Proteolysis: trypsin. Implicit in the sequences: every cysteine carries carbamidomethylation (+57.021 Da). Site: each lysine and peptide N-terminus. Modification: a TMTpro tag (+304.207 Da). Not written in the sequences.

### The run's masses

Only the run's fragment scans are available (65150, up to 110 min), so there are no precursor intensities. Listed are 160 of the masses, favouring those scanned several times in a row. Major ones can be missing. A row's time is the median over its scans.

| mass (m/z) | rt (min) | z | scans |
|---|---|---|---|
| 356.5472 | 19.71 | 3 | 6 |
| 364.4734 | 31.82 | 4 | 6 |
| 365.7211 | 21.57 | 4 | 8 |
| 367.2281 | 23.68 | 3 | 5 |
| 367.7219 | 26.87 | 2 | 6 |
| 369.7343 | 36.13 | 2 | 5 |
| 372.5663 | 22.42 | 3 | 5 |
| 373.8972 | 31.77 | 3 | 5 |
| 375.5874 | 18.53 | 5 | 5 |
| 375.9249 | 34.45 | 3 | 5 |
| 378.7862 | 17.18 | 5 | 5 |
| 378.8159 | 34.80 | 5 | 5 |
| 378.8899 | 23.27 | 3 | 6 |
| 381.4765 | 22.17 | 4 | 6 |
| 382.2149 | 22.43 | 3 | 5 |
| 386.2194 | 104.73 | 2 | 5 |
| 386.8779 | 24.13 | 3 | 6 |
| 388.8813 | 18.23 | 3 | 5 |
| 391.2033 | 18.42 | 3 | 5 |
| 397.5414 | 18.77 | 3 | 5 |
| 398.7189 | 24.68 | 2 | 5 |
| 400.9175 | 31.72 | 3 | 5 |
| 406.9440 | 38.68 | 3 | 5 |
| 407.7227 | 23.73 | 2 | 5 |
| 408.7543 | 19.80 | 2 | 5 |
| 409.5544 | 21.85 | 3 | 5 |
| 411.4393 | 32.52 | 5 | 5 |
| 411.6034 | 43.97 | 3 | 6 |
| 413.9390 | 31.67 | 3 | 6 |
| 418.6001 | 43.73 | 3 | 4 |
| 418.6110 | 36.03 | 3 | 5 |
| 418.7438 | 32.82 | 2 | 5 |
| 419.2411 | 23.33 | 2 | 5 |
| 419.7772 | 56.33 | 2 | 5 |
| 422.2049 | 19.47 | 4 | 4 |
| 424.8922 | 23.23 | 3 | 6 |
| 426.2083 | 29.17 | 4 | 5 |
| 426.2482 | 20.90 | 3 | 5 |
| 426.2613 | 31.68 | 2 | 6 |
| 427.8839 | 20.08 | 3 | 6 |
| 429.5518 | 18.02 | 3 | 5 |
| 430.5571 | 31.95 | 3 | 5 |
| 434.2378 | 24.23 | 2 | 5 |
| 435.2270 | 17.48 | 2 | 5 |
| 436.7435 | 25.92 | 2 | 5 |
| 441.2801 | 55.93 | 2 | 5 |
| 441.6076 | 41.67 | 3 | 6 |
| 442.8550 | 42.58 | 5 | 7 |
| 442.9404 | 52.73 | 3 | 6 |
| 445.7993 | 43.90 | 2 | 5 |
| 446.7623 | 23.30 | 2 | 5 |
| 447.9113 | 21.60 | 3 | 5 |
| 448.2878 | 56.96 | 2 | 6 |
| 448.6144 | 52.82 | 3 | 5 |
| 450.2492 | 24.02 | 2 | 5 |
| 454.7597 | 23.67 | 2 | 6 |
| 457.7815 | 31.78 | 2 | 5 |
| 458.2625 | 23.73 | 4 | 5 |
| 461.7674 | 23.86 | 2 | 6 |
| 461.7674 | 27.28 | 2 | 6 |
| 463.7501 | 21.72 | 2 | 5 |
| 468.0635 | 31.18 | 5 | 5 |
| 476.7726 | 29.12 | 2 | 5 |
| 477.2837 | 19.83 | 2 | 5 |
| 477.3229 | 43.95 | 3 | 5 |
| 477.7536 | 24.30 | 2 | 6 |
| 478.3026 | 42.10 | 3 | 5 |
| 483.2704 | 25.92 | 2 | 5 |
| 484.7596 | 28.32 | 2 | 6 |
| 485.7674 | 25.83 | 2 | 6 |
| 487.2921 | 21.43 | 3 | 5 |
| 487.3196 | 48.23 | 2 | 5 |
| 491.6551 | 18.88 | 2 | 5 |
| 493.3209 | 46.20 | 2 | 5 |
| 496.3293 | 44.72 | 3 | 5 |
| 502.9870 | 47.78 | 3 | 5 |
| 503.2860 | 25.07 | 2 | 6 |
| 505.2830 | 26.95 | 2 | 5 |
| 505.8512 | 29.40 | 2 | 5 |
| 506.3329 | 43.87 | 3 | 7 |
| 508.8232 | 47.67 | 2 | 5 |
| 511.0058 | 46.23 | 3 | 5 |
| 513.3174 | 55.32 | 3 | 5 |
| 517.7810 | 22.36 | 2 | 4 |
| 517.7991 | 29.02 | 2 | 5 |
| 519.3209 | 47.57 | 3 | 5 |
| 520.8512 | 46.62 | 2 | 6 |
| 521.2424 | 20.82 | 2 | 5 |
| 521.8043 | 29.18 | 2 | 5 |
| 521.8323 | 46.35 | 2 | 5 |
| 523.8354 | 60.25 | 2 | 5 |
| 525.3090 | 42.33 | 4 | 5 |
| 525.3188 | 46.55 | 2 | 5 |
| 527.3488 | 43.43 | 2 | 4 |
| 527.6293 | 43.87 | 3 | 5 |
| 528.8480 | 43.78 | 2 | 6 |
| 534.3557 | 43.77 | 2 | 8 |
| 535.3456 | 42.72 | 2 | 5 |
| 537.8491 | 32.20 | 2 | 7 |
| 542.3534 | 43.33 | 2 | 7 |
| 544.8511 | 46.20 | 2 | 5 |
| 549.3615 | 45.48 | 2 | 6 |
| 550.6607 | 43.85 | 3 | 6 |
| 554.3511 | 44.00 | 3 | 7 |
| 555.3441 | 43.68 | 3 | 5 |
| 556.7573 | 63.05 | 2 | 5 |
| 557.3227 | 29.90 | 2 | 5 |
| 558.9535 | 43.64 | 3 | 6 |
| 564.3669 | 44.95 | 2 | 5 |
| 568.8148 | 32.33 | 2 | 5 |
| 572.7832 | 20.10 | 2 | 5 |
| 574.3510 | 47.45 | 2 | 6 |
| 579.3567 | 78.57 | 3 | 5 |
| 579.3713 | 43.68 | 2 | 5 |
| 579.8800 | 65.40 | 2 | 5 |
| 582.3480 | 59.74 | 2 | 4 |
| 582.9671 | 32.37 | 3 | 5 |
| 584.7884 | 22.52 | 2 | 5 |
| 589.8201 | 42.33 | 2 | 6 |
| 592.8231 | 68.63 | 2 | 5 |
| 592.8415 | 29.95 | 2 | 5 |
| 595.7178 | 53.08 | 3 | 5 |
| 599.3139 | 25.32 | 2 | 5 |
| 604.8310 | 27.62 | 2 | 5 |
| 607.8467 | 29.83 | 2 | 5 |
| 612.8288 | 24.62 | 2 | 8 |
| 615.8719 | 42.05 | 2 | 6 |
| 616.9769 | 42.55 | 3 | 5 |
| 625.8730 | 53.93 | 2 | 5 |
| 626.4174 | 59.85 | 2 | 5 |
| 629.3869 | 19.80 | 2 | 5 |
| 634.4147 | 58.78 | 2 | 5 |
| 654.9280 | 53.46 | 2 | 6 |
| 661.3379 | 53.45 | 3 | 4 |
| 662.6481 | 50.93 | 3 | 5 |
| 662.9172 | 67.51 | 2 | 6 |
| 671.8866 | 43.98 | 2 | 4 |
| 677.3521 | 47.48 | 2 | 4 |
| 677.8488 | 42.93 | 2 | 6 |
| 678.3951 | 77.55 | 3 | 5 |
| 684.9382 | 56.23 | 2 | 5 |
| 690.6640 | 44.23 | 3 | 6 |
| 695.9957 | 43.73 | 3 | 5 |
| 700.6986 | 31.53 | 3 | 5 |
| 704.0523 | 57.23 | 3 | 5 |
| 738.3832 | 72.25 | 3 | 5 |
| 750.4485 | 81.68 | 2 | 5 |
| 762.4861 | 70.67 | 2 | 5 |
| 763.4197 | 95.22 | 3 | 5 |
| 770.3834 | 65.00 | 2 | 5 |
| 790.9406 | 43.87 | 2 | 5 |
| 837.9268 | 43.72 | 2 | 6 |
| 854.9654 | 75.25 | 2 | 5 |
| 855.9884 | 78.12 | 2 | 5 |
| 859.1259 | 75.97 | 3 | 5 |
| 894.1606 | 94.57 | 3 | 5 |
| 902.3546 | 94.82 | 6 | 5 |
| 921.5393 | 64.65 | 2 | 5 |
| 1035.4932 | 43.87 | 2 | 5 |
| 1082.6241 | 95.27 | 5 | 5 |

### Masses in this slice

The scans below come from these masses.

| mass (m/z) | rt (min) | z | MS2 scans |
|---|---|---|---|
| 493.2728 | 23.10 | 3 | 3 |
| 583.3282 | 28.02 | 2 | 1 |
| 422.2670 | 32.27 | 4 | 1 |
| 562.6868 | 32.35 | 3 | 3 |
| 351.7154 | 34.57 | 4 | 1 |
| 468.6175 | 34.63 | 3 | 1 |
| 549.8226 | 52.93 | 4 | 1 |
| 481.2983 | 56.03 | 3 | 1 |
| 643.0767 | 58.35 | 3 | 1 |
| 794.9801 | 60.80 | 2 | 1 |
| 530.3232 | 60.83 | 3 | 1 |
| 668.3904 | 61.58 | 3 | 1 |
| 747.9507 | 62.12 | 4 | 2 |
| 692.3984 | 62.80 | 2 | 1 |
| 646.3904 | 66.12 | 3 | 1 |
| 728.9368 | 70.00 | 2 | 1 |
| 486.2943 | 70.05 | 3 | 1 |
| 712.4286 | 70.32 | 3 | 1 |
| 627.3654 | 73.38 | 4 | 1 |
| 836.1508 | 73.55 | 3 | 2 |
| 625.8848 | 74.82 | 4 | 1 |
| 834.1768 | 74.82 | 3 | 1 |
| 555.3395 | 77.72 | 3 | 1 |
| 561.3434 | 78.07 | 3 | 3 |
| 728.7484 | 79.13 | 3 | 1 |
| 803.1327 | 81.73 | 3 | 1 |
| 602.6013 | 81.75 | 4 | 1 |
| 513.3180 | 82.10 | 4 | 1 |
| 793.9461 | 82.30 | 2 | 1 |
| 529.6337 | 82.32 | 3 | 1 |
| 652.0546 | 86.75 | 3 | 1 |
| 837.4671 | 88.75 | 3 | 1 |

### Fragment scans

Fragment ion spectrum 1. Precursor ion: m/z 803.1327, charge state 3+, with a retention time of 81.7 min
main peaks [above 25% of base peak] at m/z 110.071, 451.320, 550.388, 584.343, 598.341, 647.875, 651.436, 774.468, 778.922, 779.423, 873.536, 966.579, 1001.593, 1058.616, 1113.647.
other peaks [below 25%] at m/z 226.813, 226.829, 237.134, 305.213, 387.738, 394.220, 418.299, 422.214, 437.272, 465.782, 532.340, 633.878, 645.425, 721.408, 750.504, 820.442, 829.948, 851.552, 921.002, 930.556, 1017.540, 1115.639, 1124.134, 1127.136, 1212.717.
Putative IDs:
1. LNLEVGAGHVFDTVTVK	very high
What each peak is:
451.320 → y1
550.388 → y2
651.436 → y3
750.504 → y4
851.552 → y5
966.579 → y6
1113.647 → y7
1212.717 → y8
418.299 → b1
532.340 → b2
645.425 → b3
774.468 → b4
873.536 → b5
930.556 → b6
1001.593 → b7
1058.616 → b8
598.341 → b9^2+
647.875 → b10^2+
721.408 → b11^2+
778.922 → b12^2+
820.442 → b13-H2O^2+
237.134 → int(HV)
110.071 → Imm-H
305.213 → intact tag
779.423 → b12^2+ 13C

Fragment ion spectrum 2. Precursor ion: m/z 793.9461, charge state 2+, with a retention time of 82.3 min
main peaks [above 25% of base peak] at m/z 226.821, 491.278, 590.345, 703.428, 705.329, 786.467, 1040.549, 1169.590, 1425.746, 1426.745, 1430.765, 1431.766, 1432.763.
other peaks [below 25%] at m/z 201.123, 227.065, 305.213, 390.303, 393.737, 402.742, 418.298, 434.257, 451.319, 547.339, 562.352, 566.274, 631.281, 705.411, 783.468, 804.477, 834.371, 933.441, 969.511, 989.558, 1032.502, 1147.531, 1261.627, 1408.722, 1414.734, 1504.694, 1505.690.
Putative IDs:
1. IEASLGNFYLR	high
What each peak is:
969.511 → y8
1040.549 → y9
1169.590 → y10
418.298 → b1
547.339 → b2
705.411 → b4
989.558 → b7
390.303 → a1
305.213 → intact tag

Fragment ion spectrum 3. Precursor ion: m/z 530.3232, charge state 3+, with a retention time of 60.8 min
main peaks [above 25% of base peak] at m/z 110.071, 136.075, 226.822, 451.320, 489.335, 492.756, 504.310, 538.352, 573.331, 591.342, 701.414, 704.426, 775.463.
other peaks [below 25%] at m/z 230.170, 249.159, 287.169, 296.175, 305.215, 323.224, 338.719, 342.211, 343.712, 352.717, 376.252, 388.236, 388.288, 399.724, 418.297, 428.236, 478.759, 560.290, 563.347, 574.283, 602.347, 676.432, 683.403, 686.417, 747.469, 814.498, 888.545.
Putative IDs:
1. AQSIAIYSK	very high
What each peak is:
451.320 → y1
538.352 → y2
701.414 → y3
814.498 → y4
376.252 → b1
504.310 → b2
591.342 → b3
704.426 → b4
775.463 → b5
888.545 → b6
683.403 → y3-H2O
573.331 → b3-H2O
686.417 → b4-H2O
563.347 → a3
676.432 → a4
747.469 → a5
136.075 → Imm-Y
305.215 → intact tag

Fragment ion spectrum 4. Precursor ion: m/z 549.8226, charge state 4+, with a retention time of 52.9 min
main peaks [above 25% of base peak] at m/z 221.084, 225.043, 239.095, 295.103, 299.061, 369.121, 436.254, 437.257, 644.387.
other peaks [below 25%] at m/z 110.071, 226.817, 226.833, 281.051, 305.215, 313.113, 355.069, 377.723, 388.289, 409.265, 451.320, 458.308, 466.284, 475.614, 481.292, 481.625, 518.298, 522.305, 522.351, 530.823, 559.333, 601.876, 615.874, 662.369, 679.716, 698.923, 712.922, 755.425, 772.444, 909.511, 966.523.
Putative IDs:
1. HKADGIGHQWAVLR	very high
What each peak is:
458.308 → y4
644.387 → y5
772.444 → y6
909.511 → y7
966.523 → y8
530.823 → b4^2+
559.333 → b5^2+
615.874 → b6^2+
475.614 → b8^3+
518.298 → b9^3+
755.425 → y6-NH3
522.305 → b4-NH3^2+
110.071 → Imm-H
305.215 → intact tag

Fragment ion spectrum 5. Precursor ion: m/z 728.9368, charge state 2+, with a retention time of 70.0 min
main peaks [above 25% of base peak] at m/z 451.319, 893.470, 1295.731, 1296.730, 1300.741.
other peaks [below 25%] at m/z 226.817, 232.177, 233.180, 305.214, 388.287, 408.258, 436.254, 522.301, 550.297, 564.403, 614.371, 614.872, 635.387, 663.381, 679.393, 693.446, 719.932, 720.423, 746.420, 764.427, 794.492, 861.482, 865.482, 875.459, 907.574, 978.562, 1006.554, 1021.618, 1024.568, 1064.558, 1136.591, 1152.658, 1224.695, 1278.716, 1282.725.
Putative IDs:
1. MNLTELK	very high
What each peak is:
451.319 → y1
564.403 → y2
693.446 → y3
794.492 → y4
907.574 → y5
1021.618 → y6
436.254 → b1
550.297 → b2
663.381 → b3
764.427 → b4
893.470 → b5
1006.554 → b6
746.420 → b4-H2O
875.459 → b5-H2O
408.258 → a1
522.301 → a2
635.387 → a3
978.562 → a6
719.932 → p-H2O^2+
720.423 → p-NH3^2+
305.214 → intact tag

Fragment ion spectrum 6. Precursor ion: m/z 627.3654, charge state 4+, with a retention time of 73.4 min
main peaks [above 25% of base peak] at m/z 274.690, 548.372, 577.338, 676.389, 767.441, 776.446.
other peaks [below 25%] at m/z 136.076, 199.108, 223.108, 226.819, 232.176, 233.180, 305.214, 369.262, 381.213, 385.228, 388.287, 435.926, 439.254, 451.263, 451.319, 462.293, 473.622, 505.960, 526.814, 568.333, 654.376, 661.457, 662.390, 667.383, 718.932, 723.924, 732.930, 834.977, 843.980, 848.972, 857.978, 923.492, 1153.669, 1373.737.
Putative IDs:
1. KGEETPTLSYMLPK	very high
What each peak is:
451.319 → y1
548.372 → y2
274.690 → y2^2+
661.457 → y3
369.262 → b1^2+
462.293 → b3^2+
526.814 → b4^2+
1153.669 → b5
577.338 → b5^2+
676.389 → b7^2+
732.930 → b8^2+
776.446 → b9^2+
857.978 → b10^2+
923.492 → b11^2+
568.333 → b5-H2O^2+
667.383 → b7-H2O^2+
723.924 → b8-H2O^2+
767.441 → b9-H2O^2+
848.972 → b10-H2O^2+
199.108 → int(TP)
136.076 → Imm-Y
305.214 → intact tag

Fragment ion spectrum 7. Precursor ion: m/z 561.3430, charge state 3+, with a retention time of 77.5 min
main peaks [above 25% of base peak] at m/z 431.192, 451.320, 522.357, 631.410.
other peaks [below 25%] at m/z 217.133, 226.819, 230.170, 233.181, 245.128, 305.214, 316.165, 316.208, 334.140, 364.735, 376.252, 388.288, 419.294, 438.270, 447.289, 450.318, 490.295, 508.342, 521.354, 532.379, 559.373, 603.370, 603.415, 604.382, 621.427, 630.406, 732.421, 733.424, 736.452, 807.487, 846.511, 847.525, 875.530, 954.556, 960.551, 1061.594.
Putative IDs:
1. AALAPFADVAK	very high
What each peak is:
451.320 → y1
522.357 → y2
621.427 → y3
736.452 → y4
807.487 → y5
954.556 → y6
376.252 → b1
447.289 → b2
631.410 → b4
875.530 → b6
1061.594 → b8
603.415 → y3-H2O
419.294 → a2
532.379 → a3
217.133 → int(PF-CO)
245.128 → int(PF)
316.165 → int(APF)
334.140 → int(FAD)
431.192 → int(PFAD)
305.214 → intact tag

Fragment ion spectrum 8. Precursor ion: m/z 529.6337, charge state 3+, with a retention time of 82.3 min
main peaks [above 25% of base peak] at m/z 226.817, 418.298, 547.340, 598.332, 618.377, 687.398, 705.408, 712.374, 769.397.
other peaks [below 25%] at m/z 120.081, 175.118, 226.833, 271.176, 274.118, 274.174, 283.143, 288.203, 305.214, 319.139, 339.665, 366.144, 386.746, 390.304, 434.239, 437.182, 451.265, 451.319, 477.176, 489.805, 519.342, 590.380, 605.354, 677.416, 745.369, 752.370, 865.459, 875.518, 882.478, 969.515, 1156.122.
Same neutral mass as scan 2, in a different charge state and at about the same time. The peaks in common include scan 2's b1, b2, b4 and y8.
Putative IDs:
1. IEASLGNFYLR	very high
What each peak is:
175.118 → y1
288.203 → y2
451.265 → y3
598.332 → y4
712.374 → y5
769.397 → y6
882.478 → y7
969.515 → y8
418.298 → b1
547.340 → b2
618.377 → b3
705.408 → b4
875.518 → b6
271.176 → y2-NH3
434.239 → y3-NH3
752.370 → y6-NH3
865.459 → y7-NH3
687.398 → b4-H2O
390.304 → a1
519.342 → a2
590.380 → a3
677.416 → a4
319.139 → int(GNF)
120.081 → Imm-F
305.214 → intact tag

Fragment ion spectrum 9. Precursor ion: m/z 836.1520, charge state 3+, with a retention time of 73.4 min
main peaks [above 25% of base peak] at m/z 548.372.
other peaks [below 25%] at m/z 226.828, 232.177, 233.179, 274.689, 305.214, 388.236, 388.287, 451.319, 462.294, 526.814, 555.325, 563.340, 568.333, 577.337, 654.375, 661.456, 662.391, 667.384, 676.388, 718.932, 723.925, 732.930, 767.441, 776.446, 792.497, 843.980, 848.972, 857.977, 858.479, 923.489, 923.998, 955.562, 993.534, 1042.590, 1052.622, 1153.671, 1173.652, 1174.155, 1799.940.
Same neutral mass as scan 6, in a different charge state and at about the same time. Recurring here: scan 6's b8^2+, b9^2+, b10^2+, b11^2+, y1, y2, y2^2+ and y3.
Putative IDs:
1. KGEETPTLSYMLPK	very high
What each peak is:
451.319 → y1
548.372 → y2
274.689 → y2^2+
661.456 → y3
792.497 → y4
955.562 → y5
1042.590 → y6
462.294 → b3^2+
1052.622 → b4
526.814 → b4^2+
1153.671 → b5
577.337 → b5^2+
676.388 → b7^2+
732.930 → b8^2+
776.446 → b9^2+
857.977 → b10^2+
923.489 → b11^2+
388.236 → y4-NH3^2+
568.333 → b5-H2O^2+
667.384 → b7-H2O^2+
723.925 → b8-H2O^2+
767.441 → b9-H2O^2+
848.972 → b10-H2O^2+
305.214 → intact tag
858.479 → b10^2+ 13C
923.998 → b11^2+ 13C

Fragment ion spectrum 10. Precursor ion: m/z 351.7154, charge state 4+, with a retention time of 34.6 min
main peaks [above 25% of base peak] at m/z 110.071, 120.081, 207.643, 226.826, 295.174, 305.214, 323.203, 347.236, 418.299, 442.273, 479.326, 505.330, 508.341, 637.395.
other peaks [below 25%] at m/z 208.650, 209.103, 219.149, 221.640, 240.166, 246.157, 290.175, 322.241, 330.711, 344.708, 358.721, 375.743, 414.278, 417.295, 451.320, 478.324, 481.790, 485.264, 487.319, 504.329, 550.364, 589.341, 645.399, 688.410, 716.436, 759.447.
Putative IDs:
1. HFVAHGK	very high
What each peak is:
451.320 → y1
508.341 → y2
645.399 → y3
323.203 → y3^2+
716.436 → y4
358.721 → y4^2+
481.790 → y6^2+
442.273 → b1
221.640 → b1^2+
589.341 → b2
295.174 → b2^2+
688.410 → b3
344.708 → b3^2+
759.447 → b4
414.278 → a1
209.103 → int(AH)
110.071 → Imm-H
120.081 → Imm-F
305.214 → intact tag

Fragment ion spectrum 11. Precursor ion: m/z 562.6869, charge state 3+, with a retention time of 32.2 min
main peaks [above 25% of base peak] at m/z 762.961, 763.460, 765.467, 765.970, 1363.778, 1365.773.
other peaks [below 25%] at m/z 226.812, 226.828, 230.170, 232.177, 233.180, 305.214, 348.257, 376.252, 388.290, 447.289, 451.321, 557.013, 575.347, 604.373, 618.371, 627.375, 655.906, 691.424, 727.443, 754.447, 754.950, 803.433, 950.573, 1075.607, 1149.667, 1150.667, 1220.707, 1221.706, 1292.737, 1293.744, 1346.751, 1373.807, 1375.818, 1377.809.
Putative IDs:
1. AAQNNKK	high
What each peak is:
451.321 → y1
655.906 → y6^2+
376.252 → b1
447.289 → b2
575.347 → b3
803.433 → b5
618.371 → b6^2+
348.257 → a1
557.013 → p-NH3^3+
305.214 → intact tag

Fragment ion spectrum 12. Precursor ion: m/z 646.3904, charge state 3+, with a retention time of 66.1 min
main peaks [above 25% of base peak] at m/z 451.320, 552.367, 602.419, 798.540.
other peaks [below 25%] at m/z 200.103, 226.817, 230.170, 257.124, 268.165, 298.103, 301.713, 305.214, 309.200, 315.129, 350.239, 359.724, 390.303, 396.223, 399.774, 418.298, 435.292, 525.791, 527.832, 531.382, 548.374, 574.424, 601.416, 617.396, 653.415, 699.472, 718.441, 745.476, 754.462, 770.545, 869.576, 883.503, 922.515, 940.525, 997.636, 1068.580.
Putative IDs:
1. ILAPVAQGETTTK	very high
What each peak is:
451.320 → y1
552.367 → y2
653.415 → y3
754.462 → y4
883.503 → y5
940.525 → y6
1068.580 → y7
418.298 → b1
531.382 → b2
602.419 → b3
699.472 → b4
798.540 → b5
869.576 → b6
997.636 → b7
922.515 → y6-H2O
525.791 → y7-H2O^2+
390.303 → a1
574.424 → a3
770.545 → a5
200.103 → int(AQ)
257.124 → int(AQG)
268.165 → int(APV)
315.129 → int(QGE)
396.223 → int(PVAQ)
305.214 → intact tag

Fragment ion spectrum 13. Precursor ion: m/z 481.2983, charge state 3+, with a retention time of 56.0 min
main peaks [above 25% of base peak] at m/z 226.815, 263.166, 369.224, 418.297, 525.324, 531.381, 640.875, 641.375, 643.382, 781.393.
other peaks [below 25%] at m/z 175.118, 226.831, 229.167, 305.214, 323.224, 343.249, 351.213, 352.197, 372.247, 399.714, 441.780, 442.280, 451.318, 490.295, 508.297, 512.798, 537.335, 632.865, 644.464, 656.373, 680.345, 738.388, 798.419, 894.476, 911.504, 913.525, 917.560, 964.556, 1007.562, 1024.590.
Putative IDs:
1. LLITGDRPPR	very high
What each peak is:
175.118 → y1
369.224 → y3
525.324 → y4
263.166 → y4^2+
798.419 → y7
399.714 → y7^2+
911.504 → y8
1024.590 → y9
512.798 → y9^2+
418.297 → b1
531.381 → b2
644.464 → b3
917.560 → b6
537.335 → b7^2+
351.213 → y3-H2O
352.197 → y3-NH3
508.297 → y4-NH3
680.345 → y6-NH3
781.393 → y7-NH3
894.476 → y8-NH3
1007.562 → y9-NH3
305.214 → intact tag

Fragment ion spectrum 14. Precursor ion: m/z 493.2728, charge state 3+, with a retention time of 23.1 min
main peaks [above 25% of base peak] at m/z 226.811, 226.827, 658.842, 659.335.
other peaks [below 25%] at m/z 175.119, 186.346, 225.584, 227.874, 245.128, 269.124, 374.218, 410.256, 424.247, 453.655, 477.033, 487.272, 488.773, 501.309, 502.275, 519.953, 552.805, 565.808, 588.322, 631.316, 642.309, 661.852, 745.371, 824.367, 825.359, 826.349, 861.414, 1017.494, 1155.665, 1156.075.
Putative IDs:
1. RGVTQ[+0.9840]EQAQR	very high
What each peak is:
175.119 → y1
374.218 → y3
502.275 → y4
631.316 → y5
861.414 → y7
1017.494 → y9
424.247 → b5^2+
488.773 → b6^2+
552.805 → b7^2+
588.322 → b8^2+
501.309 → b2-NH3
487.272 → p-H2O^3+

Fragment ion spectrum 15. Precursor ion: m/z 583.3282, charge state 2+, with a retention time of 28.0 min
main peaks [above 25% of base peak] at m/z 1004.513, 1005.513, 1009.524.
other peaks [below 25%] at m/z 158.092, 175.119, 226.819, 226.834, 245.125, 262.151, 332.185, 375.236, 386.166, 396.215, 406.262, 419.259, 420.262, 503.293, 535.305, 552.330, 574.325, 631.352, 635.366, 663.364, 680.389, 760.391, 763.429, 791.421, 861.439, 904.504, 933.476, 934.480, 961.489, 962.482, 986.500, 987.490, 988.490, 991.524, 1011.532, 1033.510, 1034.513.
Putative IDs:
1. TEQQISR	very high
What each peak is:
175.119 → y1
262.151 → y2
375.236 → y3
503.293 → y4
631.352 → y5
760.391 → y6
406.262 → b1
535.305 → b2
663.364 → b3
791.421 → b4
904.504 → b5
158.092 → y1-NH3
245.125 → y2-NH3
635.366 → a3
763.429 → a4
574.325 → p-H2O^2+
386.166 → int(EQQ)

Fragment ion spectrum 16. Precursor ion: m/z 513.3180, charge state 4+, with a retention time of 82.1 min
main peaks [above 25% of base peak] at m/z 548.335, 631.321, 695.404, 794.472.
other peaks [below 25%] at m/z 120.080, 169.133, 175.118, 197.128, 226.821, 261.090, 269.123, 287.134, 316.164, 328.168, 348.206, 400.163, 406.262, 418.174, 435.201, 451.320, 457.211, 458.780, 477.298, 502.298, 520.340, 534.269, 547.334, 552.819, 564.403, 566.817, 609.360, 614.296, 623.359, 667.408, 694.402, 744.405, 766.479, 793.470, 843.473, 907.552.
Putative IDs:
1. RVNEISELLQIK	high
What each peak is:
451.320 → y1
564.403 → y2
458.780 → b5^2+
502.298 → b6^2+
566.817 → b7^2+
623.359 → b8^2+
Likely also present: TAAFVIPVMER [z=3] - y1 175.118, y3 435.201, b2 477.298, y4 534.269, b3 548.335, y5 631.321, b4 695.404, y6 744.405, b5 794.472, y7 843.473, b6 907.552

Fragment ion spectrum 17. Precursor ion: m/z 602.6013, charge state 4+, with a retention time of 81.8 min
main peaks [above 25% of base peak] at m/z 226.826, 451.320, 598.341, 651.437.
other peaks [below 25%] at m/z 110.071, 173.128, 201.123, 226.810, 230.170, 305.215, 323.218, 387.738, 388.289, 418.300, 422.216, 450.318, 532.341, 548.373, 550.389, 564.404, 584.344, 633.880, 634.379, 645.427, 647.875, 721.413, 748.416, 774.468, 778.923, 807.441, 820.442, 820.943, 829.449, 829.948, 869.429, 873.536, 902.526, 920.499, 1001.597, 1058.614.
The same neutral mass as scan 1, at another charge and at about the same time. The peaks in common include scan 1's b8, b9^2+, b10^2+, b11^2+, b12^2+, y1, y2 and y3.
Putative IDs:
1. LNLEVGAGHVFDTVTVK	very high
What each peak is:
451.320 → y1
550.389 → y2
651.437 → y3
418.300 → b1
532.341 → b2
645.427 → b3
774.468 → b4
873.536 → b5
1001.597 → b7
1058.614 → b8
598.341 → b9^2+
647.875 → b10^2+
721.413 → b11^2+
778.923 → b12^2+
829.449 → b13^2+
820.442 → b13-H2O^2+
920.499 → b15-H2O^2+
173.128 → int(TV-CO)
201.123 → int(TV)
110.071 → Imm-H
305.215 → intact tag
820.943 → b13-H2O^2+ 13C
829.948 → b13^2+ 13C

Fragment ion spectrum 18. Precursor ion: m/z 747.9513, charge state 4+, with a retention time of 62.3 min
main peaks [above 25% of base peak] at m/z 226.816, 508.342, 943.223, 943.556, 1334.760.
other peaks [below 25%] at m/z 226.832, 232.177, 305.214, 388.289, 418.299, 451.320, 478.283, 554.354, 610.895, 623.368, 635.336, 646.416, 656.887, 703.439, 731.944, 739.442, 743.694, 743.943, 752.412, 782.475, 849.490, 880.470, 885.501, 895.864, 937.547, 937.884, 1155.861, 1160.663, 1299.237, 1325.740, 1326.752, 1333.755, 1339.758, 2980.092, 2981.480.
Putative IDs:
1. LKQELANGTLKQEN[+0.9840]GK	very high
What each peak is:
451.320 → y1
508.342 → y2
623.368 → y3
752.412 → y4
880.470 → y5
656.887 → y6^2+
849.490 → y10^2+
418.299 → b1
554.354 → b4^2+
610.895 → b5^2+
646.416 → b6^2+
703.439 → b7^2+
731.944 → b8^2+
782.475 → b9^2+
743.694 → p-NH3^4+
305.214 → intact tag
743.943 → p-NH3^4+ 13C

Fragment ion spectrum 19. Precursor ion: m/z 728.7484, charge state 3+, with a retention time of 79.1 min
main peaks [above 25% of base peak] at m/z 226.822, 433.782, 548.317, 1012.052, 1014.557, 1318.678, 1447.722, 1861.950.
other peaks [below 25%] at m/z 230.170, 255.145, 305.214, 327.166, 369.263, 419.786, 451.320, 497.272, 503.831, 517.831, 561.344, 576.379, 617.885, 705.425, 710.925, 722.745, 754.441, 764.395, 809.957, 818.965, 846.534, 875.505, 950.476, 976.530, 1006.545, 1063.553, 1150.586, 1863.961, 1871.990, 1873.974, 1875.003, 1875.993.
Putative IDs:
1. KEPASLWSELYPR	very high
What each peak is:
548.317 → y4
764.395 → y6
950.476 → y7
1063.553 → y8
1150.586 → y9
1318.678 → y11
1447.722 → y12
369.263 → b1^2+
433.782 → b2^2+
517.831 → b4^2+
561.344 → b5^2+
617.885 → b6^2+
710.925 → b7^2+
754.441 → b8^2+
818.965 → b9^2+
875.505 → b10^2+
255.145 → y2-NH3
809.957 → b9-H2O^2+
722.745 → p-H2O^3+
305.214 → intact tag

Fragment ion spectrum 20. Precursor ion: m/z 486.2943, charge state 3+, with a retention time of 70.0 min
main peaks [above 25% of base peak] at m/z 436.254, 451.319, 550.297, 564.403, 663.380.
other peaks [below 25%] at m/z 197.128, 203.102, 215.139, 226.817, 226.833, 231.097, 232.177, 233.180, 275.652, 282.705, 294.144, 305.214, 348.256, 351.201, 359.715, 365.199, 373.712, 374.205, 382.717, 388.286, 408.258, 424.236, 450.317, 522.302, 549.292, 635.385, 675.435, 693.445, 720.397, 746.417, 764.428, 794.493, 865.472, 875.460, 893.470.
The same neutral mass as scan 5, in a different charge state and at about the same time. Recurring here: that scan's b2, b3, b4, b5, y1, y2, y3 and y4.
Putative IDs:
1. MNLTELK	very high
What each peak is:
451.319 → y1
564.403 → y2
282.705 → y2^2+
693.445 → y3
794.493 → y4
436.254 → b1
550.297 → b2
663.380 → b3
764.428 → b4
893.470 → b5
675.435 → y3-H2O
746.417 → b4-H2O
875.460 → b5-H2O
408.258 → a1
522.302 → a2
635.385 → a3
865.472 → a5
197.128 → int(LT-H2O)
203.102 → int(TE-CO)
215.139 → int(LT)
231.097 → int(TE)
305.214 → intact tag

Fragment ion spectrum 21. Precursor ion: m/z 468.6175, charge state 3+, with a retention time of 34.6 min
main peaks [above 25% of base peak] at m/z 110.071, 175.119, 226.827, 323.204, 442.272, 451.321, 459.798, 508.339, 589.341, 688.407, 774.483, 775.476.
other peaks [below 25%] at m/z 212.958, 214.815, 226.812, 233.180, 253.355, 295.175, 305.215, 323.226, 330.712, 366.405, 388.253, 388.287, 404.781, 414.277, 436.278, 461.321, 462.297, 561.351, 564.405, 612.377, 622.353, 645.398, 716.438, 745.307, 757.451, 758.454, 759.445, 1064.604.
Same neutral mass as scan 10, at another charge and at about the same time. The peaks in common include that scan's b2^2+, b3, b4, y1, y2, y3, y3^2+ and y4.
Putative IDs:
1. HFVAHGK	very high
What each peak is:
451.321 → y1
508.339 → y2
645.398 → y3
323.204 → y3^2+
716.438 → y4
442.272 → b1
589.341 → b2
295.175 → b2^2+
688.407 → b3
759.445 → b4
414.277 → a1
561.351 → a2
110.071 → Imm-H
305.215 → intact tag

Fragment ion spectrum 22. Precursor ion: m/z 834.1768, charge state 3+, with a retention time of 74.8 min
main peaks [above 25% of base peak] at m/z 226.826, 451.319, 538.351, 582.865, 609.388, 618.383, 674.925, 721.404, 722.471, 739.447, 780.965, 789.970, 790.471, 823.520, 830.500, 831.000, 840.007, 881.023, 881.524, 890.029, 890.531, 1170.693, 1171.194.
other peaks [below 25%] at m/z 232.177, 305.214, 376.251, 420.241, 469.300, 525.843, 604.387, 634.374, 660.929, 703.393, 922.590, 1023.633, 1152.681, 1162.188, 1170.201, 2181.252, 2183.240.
Putative IDs:
1. AEKINALETVTIASK	very high
What each peak is:
451.319 → y1
538.351 → y2
609.388 → y3
722.471 → y4
823.520 → y5
922.590 → y6
1023.633 → y7
1152.681 → y8
376.251 → b1
469.300 → b3^2+
525.843 → b4^2+
582.865 → b5^2+
618.383 → b6^2+
674.925 → b7^2+
739.447 → b8^2+
789.970 → b9^2+
890.029 → b11^2+
780.965 → b9-H2O^2+
830.500 → b10-H2O^2+
881.023 → b11-H2O^2+
305.214 → intact tag
790.471 → b9^2+ 13C
831.000 → b10-H2O^2+ 13C
881.524 → b11-H2O^2+ 13C
890.531 → b11^2+ 13C

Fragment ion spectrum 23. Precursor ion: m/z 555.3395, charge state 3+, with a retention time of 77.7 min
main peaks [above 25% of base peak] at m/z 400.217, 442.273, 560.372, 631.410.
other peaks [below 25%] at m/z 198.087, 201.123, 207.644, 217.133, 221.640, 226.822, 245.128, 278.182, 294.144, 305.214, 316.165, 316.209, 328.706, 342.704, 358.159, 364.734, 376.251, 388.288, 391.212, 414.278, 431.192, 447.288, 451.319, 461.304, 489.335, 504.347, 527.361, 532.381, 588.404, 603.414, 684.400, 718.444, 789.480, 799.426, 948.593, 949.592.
Putative IDs: unassigned

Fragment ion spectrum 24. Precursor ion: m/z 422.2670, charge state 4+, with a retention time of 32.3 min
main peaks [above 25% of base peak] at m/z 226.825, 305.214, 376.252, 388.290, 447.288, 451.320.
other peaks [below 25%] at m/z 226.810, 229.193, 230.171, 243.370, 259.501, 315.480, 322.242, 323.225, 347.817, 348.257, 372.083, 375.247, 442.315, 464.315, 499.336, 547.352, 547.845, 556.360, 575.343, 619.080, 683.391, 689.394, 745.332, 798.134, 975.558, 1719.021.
The same neutral mass as scan 11, in a different charge state and at about the same time. Recurring here: scan 11's b1, b2, b3 and y1.
Putative IDs:
1. AAQNNKK	very high
What each peak is:
451.320 → y1
442.315 → y2^2+
499.336 → y3^2+
556.360 → y4^2+
376.252 → b1
447.288 → b2
575.343 → b3
689.394 → b4
547.845 → y4-NH3^2+
348.257 → a1
547.352 → a3
305.214 → intact tag

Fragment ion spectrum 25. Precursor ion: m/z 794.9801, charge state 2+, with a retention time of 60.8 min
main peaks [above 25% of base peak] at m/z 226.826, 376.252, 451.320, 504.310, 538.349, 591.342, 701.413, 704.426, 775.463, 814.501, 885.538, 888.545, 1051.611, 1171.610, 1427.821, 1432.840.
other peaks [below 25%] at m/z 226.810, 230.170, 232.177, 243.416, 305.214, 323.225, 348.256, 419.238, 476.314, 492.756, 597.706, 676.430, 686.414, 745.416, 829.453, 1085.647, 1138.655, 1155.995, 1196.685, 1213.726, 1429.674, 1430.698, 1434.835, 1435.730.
Same neutral mass as scan 3, at another charge and at about the same time. Shared peaks include that scan's b3, b4, b5, b6, y1, y2, y3 and y4.
Putative IDs:
1. AQSIAIYSK	very high
What each peak is:
451.320 → y1
538.349 → y2
701.413 → y3
814.501 → y4
885.538 → y5
1085.647 → y7
376.252 → b1
504.310 → b2
591.342 → b3
704.426 → b4
775.463 → b5
888.545 → b6
1051.611 → b7
1138.655 → b8
1196.685 → y8-NH3
686.414 → b4-H2O
348.256 → a1
476.314 → a2
676.430 → a4
305.214 → intact tag

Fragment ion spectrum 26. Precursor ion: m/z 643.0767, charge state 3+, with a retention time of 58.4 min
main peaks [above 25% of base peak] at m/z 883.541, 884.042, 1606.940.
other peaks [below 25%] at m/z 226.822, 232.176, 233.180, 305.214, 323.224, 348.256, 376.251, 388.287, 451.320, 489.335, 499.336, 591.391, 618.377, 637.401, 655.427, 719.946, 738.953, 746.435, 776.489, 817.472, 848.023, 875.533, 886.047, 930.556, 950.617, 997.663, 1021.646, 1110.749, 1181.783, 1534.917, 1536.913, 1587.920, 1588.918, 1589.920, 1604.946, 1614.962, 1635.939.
Putative IDs:
1. AIEQAINKK	very high
What each peak is:
451.320 → y1
997.663 → y3
499.336 → y3^2+
1110.749 → y4
1181.783 → y5
591.391 → y5^2+
655.427 → y6^2+
719.946 → y7^2+
776.489 → y8^2+
376.251 → b1
489.335 → b2
618.377 → b3
746.435 → b4
817.472 → b5
930.556 → b6
738.953 → b8^2+
348.256 → a1
637.401 → p-NH3^3+
305.214 → intact tag

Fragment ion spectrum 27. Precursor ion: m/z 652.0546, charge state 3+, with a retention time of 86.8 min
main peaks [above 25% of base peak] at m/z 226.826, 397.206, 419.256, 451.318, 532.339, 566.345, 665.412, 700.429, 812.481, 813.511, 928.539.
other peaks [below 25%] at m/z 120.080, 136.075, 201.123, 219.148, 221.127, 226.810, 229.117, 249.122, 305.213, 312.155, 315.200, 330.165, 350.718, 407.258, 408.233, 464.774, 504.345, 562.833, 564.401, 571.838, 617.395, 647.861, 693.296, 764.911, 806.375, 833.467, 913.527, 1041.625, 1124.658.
Putative IDs:
1. NLPALDITFVDK	very high
What each peak is:
451.318 → y1
566.345 → y2
665.412 → y3
812.481 → y4
913.527 → y5
419.256 → b1
532.339 → b2
700.429 → b4
813.511 → b5
928.539 → b6
1041.625 → b7
1124.658 → b8-H2O
504.345 → a2
201.123 → int(LD-CO)
221.127 → int(TF-CO)
229.117 → int(LD)
249.122 → int(TF)
312.155 → int(DIT-H2O)
330.165 → int(DIT)
397.206 → int(PALD)
120.080 → Imm-F
305.213 → intact tag

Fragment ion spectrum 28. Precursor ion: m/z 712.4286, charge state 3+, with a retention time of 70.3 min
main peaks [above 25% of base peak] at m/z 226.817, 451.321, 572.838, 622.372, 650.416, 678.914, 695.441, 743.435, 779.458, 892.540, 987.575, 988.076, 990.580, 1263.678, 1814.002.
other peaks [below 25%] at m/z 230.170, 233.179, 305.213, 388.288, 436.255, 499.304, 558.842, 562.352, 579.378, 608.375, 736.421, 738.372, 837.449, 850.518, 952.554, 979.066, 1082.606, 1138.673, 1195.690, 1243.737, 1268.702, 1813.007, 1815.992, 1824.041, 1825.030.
Putative IDs:
1. MKEFVIEAQK	very high
What each peak is:
451.321 → y1
579.378 → y2
650.416 → y3
779.458 → y4
892.540 → y5
1138.673 → y7
850.518 → y9^2+
436.255 → b1
499.304 → b3^2+
572.838 → b4^2+
1243.737 → b5
622.372 → b5^2+
678.914 → b6^2+
743.435 → b7^2+
562.352 → y2-NH3
305.213 → intact tag

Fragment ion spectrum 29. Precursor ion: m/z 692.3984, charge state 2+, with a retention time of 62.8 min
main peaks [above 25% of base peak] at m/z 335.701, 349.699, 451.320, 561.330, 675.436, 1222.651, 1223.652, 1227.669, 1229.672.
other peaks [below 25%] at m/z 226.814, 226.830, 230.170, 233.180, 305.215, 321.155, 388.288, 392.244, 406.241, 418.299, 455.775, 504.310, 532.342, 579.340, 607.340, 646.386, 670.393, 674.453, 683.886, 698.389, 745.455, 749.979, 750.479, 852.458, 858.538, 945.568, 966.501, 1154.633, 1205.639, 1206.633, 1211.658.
Putative IDs:
1. LNNVISTYR	high
What each peak is:
852.458 → y7
966.501 → y8
418.299 → b1
532.342 → b2
646.386 → b3
745.455 → b4
858.538 → b5
945.568 → b6
321.155 → y2-NH3
683.886 → p-NH3^2+
305.215 → intact tag

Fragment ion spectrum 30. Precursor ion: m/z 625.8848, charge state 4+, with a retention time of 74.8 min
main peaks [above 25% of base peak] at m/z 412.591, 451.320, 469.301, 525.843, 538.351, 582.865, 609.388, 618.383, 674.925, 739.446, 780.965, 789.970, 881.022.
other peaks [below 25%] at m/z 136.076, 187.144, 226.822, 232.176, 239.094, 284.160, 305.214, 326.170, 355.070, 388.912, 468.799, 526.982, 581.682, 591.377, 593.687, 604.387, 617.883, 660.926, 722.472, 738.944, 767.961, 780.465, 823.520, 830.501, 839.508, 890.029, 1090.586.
Same neutral mass as scan 22, at another charge and at about the same time. Recurring here: scan 22's b8^2+, b9^2+, b11^2+, y1, y2, y3, y4 and y5.
Putative IDs:
1. AEKINALETVTIASK	very high
What each peak is:
451.320 → y1
538.351 → y2
609.388 → y3
722.472 → y4
823.520 → y5
469.301 → b3^2+
525.843 → b4^2+
582.865 → b5^2+
618.383 → b6^2+
674.925 → b7^2+
739.446 → b8^2+
789.970 → b9^2+
839.508 → b10^2+
890.029 → b11^2+
591.377 → y3-H2O
780.965 → b9-H2O^2+
830.501 → b10-H2O^2+
881.022 → b11-H2O^2+
305.214 → intact tag

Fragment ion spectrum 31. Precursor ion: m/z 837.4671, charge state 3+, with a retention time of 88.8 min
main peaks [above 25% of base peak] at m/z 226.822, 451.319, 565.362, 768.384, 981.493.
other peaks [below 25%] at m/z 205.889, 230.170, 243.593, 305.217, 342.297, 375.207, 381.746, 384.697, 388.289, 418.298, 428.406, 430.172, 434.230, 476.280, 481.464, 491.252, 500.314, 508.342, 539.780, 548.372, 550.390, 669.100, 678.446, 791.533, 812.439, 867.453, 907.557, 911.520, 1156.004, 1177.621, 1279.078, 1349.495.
Putative IDs:
1. GNYEVNPVLWQDLLNK	very high
What each peak is:
451.319 → y1
565.362 → y2
678.446 → y3
791.533 → y4
476.280 → b2
768.384 → b4
867.453 → b5
981.493 → b6
1177.621 → b8
430.172 → int(WQD)

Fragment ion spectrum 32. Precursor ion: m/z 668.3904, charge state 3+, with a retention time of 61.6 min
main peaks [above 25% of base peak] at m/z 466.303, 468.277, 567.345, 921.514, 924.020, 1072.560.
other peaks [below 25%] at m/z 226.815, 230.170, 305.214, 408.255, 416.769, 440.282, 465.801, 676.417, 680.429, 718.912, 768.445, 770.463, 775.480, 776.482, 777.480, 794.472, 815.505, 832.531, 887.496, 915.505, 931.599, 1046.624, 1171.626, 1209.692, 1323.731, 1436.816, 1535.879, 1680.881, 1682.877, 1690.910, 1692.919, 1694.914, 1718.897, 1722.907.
Putative IDs:
1. YVLNYDVPQKR	very high
What each peak is:
832.531 → y4
416.769 → y4^2+
931.599 → y5
466.303 → y5^2+
1046.624 → y6
1209.692 → y7
1323.731 → y8
1436.816 → y9
718.912 → y9^2+
1535.879 → y10
768.445 → y10^2+
468.277 → b1
567.345 → b2
680.429 → b3
794.472 → b4
1072.560 → b6
1171.626 → b7
815.505 → y4-NH3
408.255 → y4-NH3^2+
440.282 → a1
305.214 → intact tag

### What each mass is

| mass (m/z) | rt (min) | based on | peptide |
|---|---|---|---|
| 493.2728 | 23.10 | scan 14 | RGVTQ[+0.9840]EQAQR |
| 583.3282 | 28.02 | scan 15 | TEQQISR |
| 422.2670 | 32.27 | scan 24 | AAQNNKK |
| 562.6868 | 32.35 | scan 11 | AAQNNKK |
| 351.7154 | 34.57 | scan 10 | HFVAHGK |
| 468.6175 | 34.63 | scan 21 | HFVAHGK |
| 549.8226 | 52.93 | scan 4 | HKADGIGHQWAVLR |
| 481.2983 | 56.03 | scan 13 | LLITGDRPPR |
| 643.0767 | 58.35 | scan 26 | AIEQAINKK |
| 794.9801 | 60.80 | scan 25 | AQSIAIYSK |
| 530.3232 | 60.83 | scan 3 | AQSIAIYSK |
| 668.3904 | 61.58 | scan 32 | YVLNYDVPQKR |
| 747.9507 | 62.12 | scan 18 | LKQELANGTLKQEN[+0.9840]GK |
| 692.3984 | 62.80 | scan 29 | LNNVISTYR |
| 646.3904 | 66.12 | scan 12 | ILAPVAQGETTTK |
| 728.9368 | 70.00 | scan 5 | MNLTELK |
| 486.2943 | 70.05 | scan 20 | MNLTELK |
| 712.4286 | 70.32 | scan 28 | MKEFVIEAQK |
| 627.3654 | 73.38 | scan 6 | KGEETPTLSYMLPK |
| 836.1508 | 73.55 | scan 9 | KGEETPTLSYMLPK |
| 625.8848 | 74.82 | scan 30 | AEKINALETVTIASK |
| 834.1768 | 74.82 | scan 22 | AEKINALETVTIASK |
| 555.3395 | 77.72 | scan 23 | no label |
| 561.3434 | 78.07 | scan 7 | AALAPFADVAK |
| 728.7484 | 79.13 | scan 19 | KEPASLWSELYPR |
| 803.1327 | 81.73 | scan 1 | LNLEVGAGHVFDTVTVK |
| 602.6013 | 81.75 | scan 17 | LNLEVGAGHVFDTVTVK |
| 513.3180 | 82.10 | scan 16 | RVNEISELLQIK |
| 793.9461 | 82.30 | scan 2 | IEASLGNFYLR |
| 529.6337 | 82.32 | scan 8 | IEASLGNFYLR |
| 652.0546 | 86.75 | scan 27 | NLPALDITFVDK |
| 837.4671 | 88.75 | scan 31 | GNYEVNPVLWQDLLNK |